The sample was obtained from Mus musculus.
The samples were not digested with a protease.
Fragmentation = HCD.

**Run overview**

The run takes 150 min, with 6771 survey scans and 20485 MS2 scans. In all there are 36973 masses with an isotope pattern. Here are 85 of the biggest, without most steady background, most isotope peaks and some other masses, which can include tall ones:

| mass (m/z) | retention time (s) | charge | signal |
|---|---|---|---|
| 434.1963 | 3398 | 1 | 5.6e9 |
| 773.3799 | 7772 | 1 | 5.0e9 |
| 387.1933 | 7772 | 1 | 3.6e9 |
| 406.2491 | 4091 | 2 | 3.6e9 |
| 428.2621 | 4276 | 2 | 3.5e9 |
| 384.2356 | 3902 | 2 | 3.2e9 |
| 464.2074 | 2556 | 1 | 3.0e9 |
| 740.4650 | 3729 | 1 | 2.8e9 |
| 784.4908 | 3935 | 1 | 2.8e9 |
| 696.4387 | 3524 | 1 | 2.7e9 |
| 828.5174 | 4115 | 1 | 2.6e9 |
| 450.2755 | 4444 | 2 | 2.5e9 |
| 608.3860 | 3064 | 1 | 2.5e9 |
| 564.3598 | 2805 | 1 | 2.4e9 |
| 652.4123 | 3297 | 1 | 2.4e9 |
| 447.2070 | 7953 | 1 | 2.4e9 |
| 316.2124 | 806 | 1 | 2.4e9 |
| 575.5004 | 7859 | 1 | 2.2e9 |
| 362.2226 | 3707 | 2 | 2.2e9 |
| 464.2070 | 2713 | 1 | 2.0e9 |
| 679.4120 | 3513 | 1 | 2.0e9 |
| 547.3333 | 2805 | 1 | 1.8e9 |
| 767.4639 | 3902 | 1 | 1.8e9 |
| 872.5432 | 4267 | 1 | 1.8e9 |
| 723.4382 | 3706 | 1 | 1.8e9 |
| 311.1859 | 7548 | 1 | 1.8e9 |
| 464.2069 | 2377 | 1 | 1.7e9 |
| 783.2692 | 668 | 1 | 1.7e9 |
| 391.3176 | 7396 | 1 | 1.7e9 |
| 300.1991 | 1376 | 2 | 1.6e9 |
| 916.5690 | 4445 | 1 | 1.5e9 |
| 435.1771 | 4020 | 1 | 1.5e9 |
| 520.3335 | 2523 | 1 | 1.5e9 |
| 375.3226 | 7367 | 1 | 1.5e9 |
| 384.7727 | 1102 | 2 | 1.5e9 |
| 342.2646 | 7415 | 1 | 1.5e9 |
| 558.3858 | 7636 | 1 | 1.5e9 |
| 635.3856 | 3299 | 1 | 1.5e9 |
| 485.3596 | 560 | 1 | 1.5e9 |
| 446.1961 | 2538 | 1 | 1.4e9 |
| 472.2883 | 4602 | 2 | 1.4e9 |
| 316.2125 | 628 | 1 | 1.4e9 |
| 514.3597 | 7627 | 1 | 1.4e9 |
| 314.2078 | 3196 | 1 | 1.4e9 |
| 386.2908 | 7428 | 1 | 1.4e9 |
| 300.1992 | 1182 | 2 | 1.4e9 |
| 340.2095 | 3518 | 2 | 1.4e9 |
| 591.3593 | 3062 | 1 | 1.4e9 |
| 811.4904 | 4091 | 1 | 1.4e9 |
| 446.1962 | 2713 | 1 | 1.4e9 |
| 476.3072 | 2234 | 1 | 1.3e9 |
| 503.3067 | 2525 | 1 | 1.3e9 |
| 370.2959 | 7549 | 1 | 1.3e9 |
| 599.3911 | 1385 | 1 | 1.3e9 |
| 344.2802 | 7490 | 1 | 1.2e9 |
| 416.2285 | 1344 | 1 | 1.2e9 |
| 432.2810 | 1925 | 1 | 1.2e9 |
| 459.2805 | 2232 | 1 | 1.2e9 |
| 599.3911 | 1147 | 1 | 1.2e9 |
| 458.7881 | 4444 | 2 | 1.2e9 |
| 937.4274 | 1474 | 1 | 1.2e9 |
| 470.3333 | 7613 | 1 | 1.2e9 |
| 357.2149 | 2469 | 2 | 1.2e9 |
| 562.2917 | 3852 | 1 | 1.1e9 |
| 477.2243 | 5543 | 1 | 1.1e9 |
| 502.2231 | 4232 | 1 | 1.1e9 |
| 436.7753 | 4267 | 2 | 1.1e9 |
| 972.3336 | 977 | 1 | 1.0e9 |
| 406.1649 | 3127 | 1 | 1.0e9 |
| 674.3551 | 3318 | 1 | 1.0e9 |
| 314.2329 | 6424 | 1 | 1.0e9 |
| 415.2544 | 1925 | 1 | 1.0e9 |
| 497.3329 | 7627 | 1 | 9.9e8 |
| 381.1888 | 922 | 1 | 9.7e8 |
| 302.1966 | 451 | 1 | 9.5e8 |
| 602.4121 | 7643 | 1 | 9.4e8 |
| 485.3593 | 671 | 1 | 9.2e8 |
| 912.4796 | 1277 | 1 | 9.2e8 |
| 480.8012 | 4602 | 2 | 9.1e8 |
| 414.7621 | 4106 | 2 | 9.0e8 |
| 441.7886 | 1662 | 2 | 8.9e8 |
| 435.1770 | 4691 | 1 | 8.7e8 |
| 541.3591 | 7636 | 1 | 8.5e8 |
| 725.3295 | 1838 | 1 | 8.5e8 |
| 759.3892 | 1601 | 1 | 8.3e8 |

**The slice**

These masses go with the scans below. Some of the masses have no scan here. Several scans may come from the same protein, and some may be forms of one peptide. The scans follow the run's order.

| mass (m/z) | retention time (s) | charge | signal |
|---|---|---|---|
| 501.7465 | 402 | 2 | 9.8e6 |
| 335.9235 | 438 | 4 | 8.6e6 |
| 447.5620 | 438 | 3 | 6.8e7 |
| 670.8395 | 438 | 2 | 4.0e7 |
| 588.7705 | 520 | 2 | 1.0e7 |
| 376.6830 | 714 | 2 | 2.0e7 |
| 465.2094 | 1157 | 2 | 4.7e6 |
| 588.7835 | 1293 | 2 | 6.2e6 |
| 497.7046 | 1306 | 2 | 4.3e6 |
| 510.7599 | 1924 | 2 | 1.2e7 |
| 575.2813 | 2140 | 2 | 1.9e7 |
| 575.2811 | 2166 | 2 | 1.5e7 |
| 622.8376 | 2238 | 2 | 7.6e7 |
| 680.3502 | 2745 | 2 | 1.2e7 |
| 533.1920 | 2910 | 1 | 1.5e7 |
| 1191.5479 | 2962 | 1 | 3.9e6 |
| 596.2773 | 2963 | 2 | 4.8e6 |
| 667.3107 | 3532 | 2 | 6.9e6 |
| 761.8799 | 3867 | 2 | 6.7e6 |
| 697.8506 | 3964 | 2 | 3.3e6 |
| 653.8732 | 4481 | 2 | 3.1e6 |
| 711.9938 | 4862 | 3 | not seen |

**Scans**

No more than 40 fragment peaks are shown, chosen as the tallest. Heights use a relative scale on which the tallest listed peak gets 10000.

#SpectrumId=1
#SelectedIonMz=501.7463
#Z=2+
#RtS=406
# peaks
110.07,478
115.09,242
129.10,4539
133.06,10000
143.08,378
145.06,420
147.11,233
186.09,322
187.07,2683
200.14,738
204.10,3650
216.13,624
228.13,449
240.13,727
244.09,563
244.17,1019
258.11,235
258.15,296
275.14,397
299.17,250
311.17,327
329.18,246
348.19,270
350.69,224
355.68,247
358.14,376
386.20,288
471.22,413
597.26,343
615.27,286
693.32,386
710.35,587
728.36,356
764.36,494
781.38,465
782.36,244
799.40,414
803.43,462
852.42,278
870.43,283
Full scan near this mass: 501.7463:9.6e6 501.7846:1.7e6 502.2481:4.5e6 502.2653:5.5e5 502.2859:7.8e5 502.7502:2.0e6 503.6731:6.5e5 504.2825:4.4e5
First choice: EKNENLAAN
Reliability: 95%
Alternatives: -
Fragment matches:
- y1+, 133.06
- y2+, 204.10
- y3+, 275.14
- b2+, 258.15
- b5+, 615.27
- b6+, 728.36
- b7+, 799.40
- b8+, 870.43
- y2-H2O+, 186.09
- y2-NH3+, 187.07
- y3-NH3+, 258.11
- b2-H2O+, 240.13
- b5-H2O+, 597.26
- b6-H2O+, 710.35
- b6-H2O++, 355.68
- b7-H2O+, 781.38
- b7-NH3+, 782.36
- b8-H2O+, 852.42
- internal-AA-CO, 115.09
- internal-AA, 143.08
- internal-NL-CO, 200.14
- internal-NL, 228.13
- internal-NE, 244.09
- internal-NLA, 299.17
- internal-NEN, 358.14
- internal-NENL, 471.22

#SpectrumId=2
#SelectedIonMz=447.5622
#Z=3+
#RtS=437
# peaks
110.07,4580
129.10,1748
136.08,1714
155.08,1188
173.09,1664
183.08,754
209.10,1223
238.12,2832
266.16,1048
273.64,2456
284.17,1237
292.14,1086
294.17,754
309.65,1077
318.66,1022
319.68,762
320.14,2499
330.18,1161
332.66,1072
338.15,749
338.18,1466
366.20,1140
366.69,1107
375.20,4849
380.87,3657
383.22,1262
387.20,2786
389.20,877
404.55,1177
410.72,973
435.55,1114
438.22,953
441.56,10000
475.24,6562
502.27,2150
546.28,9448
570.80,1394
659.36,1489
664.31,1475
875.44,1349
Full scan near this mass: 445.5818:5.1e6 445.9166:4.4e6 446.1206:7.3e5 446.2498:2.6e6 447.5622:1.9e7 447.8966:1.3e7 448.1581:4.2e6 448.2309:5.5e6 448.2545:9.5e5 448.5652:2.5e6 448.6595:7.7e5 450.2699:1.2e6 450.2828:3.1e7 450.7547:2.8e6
First choice: EAHKSEIAHRY
Reliability: 90%
Alternatives: -
Fragment matches:
- y2+, 338.18
- y3+, 475.24
- y3++, 238.12
- y4+, 546.28
- y4++, 273.64
- y5+, 659.36
- y5++, 330.18
- y7+, 875.44
- y7++, 438.22
- y8++, 502.27
- y9++, 570.80
- y9+++, 380.87
- y10+++, 404.55
- b3+, 338.15
- b2-H2O+, 183.08
- b3-H2O+, 320.14
- b6-H2O+, 664.31
- b6-H2O++, 332.66
- b7-H2O++, 389.20
- a2+, 173.09
- prec-H2O+++, 441.56
- internal-AH, 209.10
- internal-HK, 266.16
- internal-HR, 294.17
- Imm-H, 110.07
- Imm-Y, 136.08

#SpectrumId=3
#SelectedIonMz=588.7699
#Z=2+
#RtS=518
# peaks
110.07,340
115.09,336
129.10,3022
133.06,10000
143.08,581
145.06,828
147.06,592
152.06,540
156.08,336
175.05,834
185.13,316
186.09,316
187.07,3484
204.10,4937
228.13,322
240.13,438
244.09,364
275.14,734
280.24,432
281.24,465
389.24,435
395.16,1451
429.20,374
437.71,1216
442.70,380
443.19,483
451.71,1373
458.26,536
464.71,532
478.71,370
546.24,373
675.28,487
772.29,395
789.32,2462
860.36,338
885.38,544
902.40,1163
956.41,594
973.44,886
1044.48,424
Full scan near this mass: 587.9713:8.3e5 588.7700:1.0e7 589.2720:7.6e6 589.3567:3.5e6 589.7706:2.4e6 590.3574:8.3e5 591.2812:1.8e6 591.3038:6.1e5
Against scan 1, the neutral mass is about 174.05 Da heavier. Recurring here: scan 1's y1+, y2+ and y3+. Moved by the same mass: scan 1's b5+ to 789.32 (b7+ here), b6+ to 902.40 (b8+ here), b7+ to 973.44 (b9+ here), b8+ to 1044.48 (b10+ here).
First choice: ACEKNENLAAN
Reliability: 99%
Alternatives: -
Fragment matches:
- y1+, 133.06
- y2+, 204.10
- y3+, 275.14
- b2+, 175.05
- b5+, 546.24
- b6+, 675.28
- b7+, 789.32
- b7++, 395.16
- b8+, 902.40
- b8++, 451.71
- b9+, 973.44
- b10+, 1044.48
- y2-H2O+, 186.09
- y2-NH3+, 187.07
- b7-NH3+, 772.29
- b8-NH3+, 885.38
- b8-H2O++, 442.70
- b8-NH3++, 443.19
- b9-NH3+, 956.41
- b9-NH3++, 478.71
- a2+, 147.06
- internal-AA-CO, 115.09
- internal-AA, 143.08
- internal-LA, 185.13
- internal-NL, 228.13
- internal-NE, 244.09

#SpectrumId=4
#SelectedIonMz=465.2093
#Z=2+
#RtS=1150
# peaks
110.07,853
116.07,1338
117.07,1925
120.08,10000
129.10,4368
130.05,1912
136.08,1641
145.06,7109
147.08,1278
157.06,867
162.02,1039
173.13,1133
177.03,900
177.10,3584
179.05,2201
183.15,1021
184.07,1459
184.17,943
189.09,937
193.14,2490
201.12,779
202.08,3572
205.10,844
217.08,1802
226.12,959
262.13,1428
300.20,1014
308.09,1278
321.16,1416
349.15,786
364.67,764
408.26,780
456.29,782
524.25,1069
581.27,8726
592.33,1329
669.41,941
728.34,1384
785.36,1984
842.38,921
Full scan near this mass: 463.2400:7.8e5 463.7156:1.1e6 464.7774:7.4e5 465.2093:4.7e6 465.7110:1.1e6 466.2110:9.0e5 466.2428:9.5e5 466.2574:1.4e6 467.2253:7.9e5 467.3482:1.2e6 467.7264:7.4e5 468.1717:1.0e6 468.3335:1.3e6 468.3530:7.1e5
First choice: SGGFGARDY
Reliability: 99%
Alternatives: -
Fragment matches:
- y4+, 524.25
- y5+, 581.27
- y6+, 728.34
- y6++, 364.67
- y7+, 785.36
- y8+, 842.38
- b2+, 145.06
- b3+, 202.08
- b4+, 349.15
- b3-H2O+, 184.07
- a2+, 117.07
- a4+, 321.16
- internal-GF-CO, 177.10
- internal-GF, 205.10
- Imm-F, 120.08
- Imm-Y, 136.08

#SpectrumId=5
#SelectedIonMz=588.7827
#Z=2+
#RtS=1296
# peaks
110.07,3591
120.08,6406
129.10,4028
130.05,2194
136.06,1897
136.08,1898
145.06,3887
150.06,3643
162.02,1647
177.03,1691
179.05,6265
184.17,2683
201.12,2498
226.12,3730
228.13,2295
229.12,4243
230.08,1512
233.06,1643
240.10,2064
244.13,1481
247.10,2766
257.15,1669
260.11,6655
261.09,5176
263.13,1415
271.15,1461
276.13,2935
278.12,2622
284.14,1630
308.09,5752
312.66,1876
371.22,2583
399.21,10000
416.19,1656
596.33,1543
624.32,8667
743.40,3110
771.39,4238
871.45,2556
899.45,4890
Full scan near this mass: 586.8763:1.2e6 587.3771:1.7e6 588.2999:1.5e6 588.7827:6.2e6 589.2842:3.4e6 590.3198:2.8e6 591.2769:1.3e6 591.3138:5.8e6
First choice: RNQPQFQQM
Reliability: 99%
Alternatives: -
Fragment matches:
- y1+, 150.06
- y2+, 278.12
- b2+, 271.15
- b3+, 399.21
- b5+, 624.32
- b5++, 312.66
- b6+, 771.39
- b7+, 899.45
- y2-H2O+, 260.11
- y2-NH3+, 261.09
- a3+, 371.22
- a5+, 596.33
- a6+, 743.40
- a7+, 871.45
- Imm-F, 120.08

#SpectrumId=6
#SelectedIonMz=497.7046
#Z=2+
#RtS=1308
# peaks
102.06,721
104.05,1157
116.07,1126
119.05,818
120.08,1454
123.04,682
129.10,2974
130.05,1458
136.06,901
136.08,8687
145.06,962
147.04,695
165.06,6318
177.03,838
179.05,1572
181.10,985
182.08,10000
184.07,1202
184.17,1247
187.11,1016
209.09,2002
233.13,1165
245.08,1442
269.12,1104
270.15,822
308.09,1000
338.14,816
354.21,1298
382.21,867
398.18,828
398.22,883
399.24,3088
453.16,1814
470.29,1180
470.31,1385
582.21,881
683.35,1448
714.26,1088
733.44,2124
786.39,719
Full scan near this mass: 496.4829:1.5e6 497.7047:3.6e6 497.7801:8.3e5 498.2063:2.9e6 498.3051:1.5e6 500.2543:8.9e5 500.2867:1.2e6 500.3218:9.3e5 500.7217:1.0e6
First choice: EPEDENVY
Reliability: 80%
Alternatives: none of these (20%)
Fragment matches:
- y1+, 182.08
- b6+, 714.26
- b2-H2O+, 209.09
- b3-H2O+, 338.14
- b4-H2O+, 453.16
- b5-H2O+, 582.21
- a1+, 102.06
- Imm-Y, 136.08

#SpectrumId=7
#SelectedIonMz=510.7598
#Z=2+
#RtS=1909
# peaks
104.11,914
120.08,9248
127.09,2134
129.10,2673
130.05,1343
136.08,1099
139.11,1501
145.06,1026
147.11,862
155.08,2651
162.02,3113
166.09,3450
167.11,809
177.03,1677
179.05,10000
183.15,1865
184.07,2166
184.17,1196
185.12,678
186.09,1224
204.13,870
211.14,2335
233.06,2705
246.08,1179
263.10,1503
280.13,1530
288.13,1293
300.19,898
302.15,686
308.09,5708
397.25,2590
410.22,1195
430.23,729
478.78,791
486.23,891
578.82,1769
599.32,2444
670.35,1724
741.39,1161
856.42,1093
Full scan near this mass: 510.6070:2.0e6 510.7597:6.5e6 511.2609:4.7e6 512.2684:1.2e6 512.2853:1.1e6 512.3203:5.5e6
First choice: KNENLAANF
Reliability: 99%
Alternatives: -
Fragment matches:
- y1+, 166.09
- y2+, 280.13
- b4+, 486.23
- b5+, 599.32
- b6+, 670.35
- b7+, 741.39
- y2-NH3+, 263.10
- Imm-F, 120.08

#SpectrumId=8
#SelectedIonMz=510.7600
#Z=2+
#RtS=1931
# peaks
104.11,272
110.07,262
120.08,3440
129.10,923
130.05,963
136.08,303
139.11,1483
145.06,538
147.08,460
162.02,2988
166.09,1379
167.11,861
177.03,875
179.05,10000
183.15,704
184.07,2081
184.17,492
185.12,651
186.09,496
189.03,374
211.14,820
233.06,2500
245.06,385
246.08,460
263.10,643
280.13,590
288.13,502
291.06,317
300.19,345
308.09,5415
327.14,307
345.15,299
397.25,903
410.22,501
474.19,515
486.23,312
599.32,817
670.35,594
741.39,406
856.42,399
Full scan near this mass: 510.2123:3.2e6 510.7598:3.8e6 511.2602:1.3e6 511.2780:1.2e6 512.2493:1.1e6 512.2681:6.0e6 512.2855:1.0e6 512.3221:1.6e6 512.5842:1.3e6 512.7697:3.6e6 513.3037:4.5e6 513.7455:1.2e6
The same precursor as scan 7 and at about the same time. Shared peaks include scan 7's b4+, b5+, b6+, b7+, y1+ and y2+.
First choice: KNENLAANF
Reliability: 99%
Alternatives: -
Fragment matches:
- y1+, 166.09
- y2+, 280.13
- b4+, 486.23
- b5+, 599.32
- b6+, 670.35
- b7+, 741.39
- y2-NH3+, 263.10
- Imm-F, 120.08

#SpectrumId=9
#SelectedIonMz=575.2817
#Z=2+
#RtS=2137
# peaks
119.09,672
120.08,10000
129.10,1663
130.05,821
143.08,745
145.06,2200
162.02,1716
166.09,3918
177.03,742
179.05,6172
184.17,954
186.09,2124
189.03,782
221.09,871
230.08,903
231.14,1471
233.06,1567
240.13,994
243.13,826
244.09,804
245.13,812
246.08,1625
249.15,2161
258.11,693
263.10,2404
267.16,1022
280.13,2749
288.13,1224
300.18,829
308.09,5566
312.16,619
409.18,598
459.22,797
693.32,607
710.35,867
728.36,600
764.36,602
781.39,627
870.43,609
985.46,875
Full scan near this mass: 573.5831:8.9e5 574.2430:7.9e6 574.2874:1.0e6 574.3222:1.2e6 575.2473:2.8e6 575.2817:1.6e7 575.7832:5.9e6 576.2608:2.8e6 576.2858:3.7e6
Compared with scan 8, the neutral mass is about 129.04 Da heavier. Shared peaks include scan 8's y1+ and y2+. Moved by the same mass: that scan's b5+ to 728.36 (b6+ here), b7+ to 870.43 (b8+ here).
First choice: EKNENLAANF
Reliability: 90%
Alternatives: -
Fragment matches:
- y1+, 166.09
- y2+, 280.13
- b6+, 728.36
- b8+, 870.43
- y2-NH3+, 263.10
- b2-H2O+, 240.13
- b6-H2O+, 710.35
- b7-H2O+, 781.39
- Imm-F, 120.08

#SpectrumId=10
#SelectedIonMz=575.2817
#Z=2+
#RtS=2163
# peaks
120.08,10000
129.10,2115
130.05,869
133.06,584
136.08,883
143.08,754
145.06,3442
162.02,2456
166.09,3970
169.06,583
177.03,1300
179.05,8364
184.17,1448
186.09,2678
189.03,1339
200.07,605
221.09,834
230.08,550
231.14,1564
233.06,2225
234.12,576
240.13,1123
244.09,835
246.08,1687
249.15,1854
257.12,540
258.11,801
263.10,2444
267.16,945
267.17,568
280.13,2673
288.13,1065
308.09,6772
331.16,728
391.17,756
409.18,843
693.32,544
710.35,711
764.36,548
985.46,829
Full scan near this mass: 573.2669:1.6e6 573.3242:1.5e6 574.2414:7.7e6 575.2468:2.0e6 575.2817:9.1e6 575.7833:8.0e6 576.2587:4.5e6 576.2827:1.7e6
First choice: EKNENLAANF
Reliability: 60%
Alternatives: none of these (40%)
Fragment matches:
- y1+, 166.09
- y2+, 280.13
- y2-NH3+, 263.10
- b2-H2O+, 240.13
- b6-H2O+, 710.35
- internal-AAN, 257.12
- Imm-F, 120.08

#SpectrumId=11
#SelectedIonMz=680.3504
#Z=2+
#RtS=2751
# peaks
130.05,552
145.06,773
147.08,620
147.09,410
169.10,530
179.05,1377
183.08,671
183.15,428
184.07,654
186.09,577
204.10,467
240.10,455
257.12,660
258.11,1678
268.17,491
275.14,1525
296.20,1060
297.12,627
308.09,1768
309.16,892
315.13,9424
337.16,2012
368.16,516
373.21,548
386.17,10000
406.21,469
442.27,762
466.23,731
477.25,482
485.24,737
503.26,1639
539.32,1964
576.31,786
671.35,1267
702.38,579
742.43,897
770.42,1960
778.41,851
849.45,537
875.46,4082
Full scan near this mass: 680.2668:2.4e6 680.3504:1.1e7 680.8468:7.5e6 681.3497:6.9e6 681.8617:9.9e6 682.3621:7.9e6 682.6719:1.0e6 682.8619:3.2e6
First choice: [+42.0106]-SAGGAVPPPPNPAVS
Reliability: 99%
Alternatives: -
Fragment matches:
- y4+, 373.21
- y8+, 778.41
- y9+, 875.46
- b1+, 130.05
- b3+, 258.11
- b4+, 315.13
- b5+, 386.17
- b6+, 485.24
- b2-H2O+, 183.08
- b3-H2O+, 240.10
- b4-H2O+, 297.12
- b5-H2O+, 368.16
- internal-PA, 169.10
- internal-AGG, 186.09
- internal-AGGA, 257.12
- internal-AVP, 268.17
- internal-PPN, 309.16
- internal-PPPN, 406.21
- internal-PPNPA, 477.25
- internal-PPPPN, 503.26
- internal-PPNPAV, 576.31
Likely interfering peptide: EDGPIFYPPPTK (2+), giving y4+ 442.27, y5+ 539.32, y6+ 702.38, y7+ 849.45

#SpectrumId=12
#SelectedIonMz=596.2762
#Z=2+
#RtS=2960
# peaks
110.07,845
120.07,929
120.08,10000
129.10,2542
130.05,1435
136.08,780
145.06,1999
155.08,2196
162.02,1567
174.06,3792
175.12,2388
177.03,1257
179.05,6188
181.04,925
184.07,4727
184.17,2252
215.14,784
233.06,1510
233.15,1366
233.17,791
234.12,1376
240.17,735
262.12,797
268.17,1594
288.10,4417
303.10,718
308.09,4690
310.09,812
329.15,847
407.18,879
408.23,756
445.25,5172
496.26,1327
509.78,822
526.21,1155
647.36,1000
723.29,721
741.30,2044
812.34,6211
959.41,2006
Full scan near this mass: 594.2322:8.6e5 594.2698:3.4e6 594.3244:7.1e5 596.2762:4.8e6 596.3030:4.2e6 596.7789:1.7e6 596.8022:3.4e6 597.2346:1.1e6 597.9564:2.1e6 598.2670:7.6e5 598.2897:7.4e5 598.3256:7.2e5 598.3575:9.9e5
First choice: [+42.0106]-MNHTSQAFIT
Reliability: 99%
Alternatives: -
Fragment matches:
- y1+, 120.07
- y2+, 233.15
- b1+, 174.06
- b2+, 288.10
- b4+, 526.21
- b6+, 741.30
- b7+, 812.34
- b8+, 959.41
- y2-H2O+, 215.14
- b6-H2O+, 723.29
- Imm-H, 110.07
- Imm-F, 120.08

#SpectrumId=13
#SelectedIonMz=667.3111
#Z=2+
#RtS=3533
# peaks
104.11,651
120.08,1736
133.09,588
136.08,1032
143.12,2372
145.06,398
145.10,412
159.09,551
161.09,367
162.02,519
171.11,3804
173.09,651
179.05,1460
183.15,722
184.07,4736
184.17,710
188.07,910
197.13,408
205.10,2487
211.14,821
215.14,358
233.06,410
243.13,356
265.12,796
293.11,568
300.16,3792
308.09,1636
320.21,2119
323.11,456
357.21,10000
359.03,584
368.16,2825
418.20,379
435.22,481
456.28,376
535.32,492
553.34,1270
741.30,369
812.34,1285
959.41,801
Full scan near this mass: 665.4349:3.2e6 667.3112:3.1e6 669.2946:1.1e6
Compared with scan 12, this peptide measures about 142.07 Da heavier. Recurring here: scan 12's b6+, b7+ and b8+.
First choice: [+42.0106]-MNHTSQAFITAA
Reliability: 90%
Alternatives: -
Fragment matches:
- y2+, 161.09
- b6+, 741.30
- b7+, 812.34
- b8+, 959.41
- y4-H2O+, 357.21
- Imm-F, 120.08

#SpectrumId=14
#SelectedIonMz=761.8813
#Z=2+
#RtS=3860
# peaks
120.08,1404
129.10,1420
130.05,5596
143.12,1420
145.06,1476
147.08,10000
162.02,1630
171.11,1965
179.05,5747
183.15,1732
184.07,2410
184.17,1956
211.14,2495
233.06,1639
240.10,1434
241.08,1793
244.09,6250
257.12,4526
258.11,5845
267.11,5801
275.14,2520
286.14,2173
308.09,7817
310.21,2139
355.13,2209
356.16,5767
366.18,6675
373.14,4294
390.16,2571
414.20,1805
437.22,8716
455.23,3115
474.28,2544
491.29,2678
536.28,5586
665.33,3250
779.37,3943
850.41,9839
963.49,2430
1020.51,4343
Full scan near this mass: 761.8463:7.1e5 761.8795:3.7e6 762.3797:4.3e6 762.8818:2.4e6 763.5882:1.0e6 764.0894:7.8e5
First choice: [+42.0106]-SHVAVENALGLDQQ
Reliability: 99%
Alternatives: -
Fragment matches:
- y1+, 147.08
- y2+, 275.14
- y3+, 390.16
- b1+, 130.05
- b2+, 267.11
- b3+, 366.18
- b4+, 437.22
- b5+, 536.28
- b6+, 665.33
- b7+, 779.37
- b8+, 850.41
- b9+, 963.49
- b10+, 1020.51
- y2-H2O+, 257.12
- y2-NH3+, 258.11
- y3-NH3+, 373.14
- internal-VA-CO, 143.12
- internal-VA, 171.11
- internal-EN, 244.09
- internal-GLD, 286.14
- internal-AVEN, 414.20

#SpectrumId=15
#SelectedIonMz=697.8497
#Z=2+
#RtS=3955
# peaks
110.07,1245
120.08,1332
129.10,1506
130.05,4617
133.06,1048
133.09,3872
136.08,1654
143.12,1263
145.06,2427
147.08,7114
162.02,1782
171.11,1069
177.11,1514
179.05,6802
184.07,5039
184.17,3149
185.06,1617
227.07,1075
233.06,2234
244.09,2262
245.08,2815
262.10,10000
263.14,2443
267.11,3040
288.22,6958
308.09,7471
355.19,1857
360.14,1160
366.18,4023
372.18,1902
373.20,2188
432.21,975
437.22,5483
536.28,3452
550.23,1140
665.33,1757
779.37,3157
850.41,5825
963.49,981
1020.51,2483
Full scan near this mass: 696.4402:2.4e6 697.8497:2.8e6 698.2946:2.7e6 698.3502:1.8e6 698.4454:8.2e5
Compared with scan 14, this peptide measures about 128.06 Da lighter. Recurring here: that scan's b4+, b5+, b6+, b7+, b8+, b9+, b10+ and y1+. Shifted by that mass: that scan's y3+ to 262.10 (y2+ here).
First choice: [+42.0106]-SHVAVENALGLDQ
Reliability: 99%
Alternatives: -
Fragment matches:
- y1+, 147.08
- y2+, 262.10
- y4+, 432.21
- b1+, 130.05
- b2+, 267.11
- b3+, 366.18
- b4+, 437.22
- b5+, 536.28
- b6+, 665.33
- b7+, 779.37
- b8+, 850.41
- b9+, 963.49
- b10+, 1020.51
- y2-H2O+, 244.09
- y2-NH3+, 245.08
- internal-VA-CO, 143.12
- internal-VA, 171.11
- Imm-H, 110.07

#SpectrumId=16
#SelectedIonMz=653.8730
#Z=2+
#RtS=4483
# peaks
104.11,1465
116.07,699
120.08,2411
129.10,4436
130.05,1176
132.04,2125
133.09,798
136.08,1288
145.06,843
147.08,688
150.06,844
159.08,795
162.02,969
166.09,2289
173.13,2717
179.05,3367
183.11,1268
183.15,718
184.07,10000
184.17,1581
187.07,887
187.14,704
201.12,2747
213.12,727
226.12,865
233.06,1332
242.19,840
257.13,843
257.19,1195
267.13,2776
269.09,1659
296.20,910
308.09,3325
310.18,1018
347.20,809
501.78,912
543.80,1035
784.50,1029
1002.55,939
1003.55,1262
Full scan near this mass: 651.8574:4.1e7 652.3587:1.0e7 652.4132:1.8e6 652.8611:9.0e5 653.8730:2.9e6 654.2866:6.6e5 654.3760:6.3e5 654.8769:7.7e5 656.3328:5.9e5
First choice: VTLKTLQQQTF
Reliability: 90%
Alternatives: -
Fragment matches:
- y1+, 166.09
- y2+, 267.13
- b2+, 201.12
- b7+, 784.50
- b2-H2O+, 183.11
- b3-H2O+, 296.20
- a2+, 173.13
- Imm-F, 120.08

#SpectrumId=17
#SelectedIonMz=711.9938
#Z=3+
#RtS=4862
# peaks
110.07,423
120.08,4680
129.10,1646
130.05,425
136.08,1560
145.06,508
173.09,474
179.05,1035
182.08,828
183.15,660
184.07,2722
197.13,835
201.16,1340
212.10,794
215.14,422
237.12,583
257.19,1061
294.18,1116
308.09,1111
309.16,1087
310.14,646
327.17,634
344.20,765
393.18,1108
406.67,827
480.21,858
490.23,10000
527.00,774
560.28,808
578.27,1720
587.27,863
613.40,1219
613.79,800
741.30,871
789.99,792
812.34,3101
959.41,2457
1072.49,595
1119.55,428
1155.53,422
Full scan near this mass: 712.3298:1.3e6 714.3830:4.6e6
Compared with scan 13, the neutral mass is about 800.35 Da heavier. Recurring here: that scan's b6+, b7+ and b8+.
First choice: [+42.0106]-MNHTSQAFITAASGGQPPNY
Reliability: 90%
Alternatives: -
Fragment matches:
- y1+, 182.08
- y3+, 393.18
- y4+, 490.23
- b6+, 741.30
- b7+, 812.34
- b7++, 406.67
- b8+, 959.41
- b8++, 480.21
- b9+, 1072.49
- b10++, 587.27
- b10-H2O+, 1155.53
- b10-H2O++, 578.27
- b11-H2O++, 613.79
- internal-SG, 145.06
- internal-TA, 173.09
- internal-IT-H2O, 197.13
- internal-PN, 212.10
- internal-IT, 215.14
- internal-PPN, 309.16
- Imm-H, 110.07
- Imm-F, 120.08
- Imm-Y, 136.08

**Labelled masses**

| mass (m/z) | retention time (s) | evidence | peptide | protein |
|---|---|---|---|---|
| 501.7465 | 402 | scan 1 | EKNENLAAN | Rad23b (or a close relative) |
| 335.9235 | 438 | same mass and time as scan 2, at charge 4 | EAHKSEIAHRY | Alb |
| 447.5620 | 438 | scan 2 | EAHKSEIAHRY | Alb |
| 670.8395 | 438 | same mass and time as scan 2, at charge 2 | EAHKSEIAHRY | Alb |
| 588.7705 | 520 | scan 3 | ACEKNENLAAN | Rad23b (or a close relative) |
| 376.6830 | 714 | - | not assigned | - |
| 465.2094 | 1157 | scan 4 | SGGFGARDY | Ddx3x (or a close relative) |
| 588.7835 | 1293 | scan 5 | RNQPQFQQM | Rad23b |
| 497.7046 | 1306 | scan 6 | EPEDENVY (uncertain) | Ndufb11, if the peptide is right |
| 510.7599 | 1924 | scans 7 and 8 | KNENLAANF | Rad23b (or a close relative) |
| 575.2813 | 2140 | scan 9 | EKNENLAANF | Rad23b (or a close relative) |
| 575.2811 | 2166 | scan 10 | EKNENLAANF (uncertain) | Rad23b (or a close relative), if the peptide is right |
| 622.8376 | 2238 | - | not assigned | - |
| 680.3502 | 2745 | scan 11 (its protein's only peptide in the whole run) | [+42.0106]-SAGGAVPPPPNPAVS | Mal2 (rests on one peptide) |
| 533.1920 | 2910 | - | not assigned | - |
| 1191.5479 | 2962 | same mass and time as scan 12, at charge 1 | [+42.0106]-MNHTSQAFIT | Ifitm3 |
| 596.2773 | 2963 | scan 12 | [+42.0106]-MNHTSQAFIT | Ifitm3 |
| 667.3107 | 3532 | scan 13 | [+42.0106]-MNHTSQAFITAA | Ifitm3 |
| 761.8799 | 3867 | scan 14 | [+42.0106]-SHVAVENALGLDQQ | Ddx3x |
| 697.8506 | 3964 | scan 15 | [+42.0106]-SHVAVENALGLDQ | Ddx3x |
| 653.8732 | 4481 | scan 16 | VTLKTLQQQTF | Rad23b |
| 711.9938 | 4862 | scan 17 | [+42.0106]-MNHTSQAFITAASGGQPPNY | Ifitm3 |

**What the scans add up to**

- Scans 1, 3, 5, 7, 8, 9 and 16: 6 peptides of UV excision repair protein RAD23 homolog B (Rad23b, P54728). These scans cover residues 3-13, 280-288 and 396-407 of its 416 residues. 4 of the peptides could also come from a close relative. Scan 10 may belong here too.
- Scans 4, 14 and 15: 3 peptides of ATP-dependent RNA helicase DDX3X (Ddx3x, Q62167). These scans cover residues 2-15 and 594-602 of its 662 residues. 1 of the peptides could also come from a close relative.
- Scans 12, 13 and 17: 3 peptides of Interferon-induced transmembrane protein 3 (Ifitm3, Q9CQW9). These scans cover residues 1-20 of its 137 residues.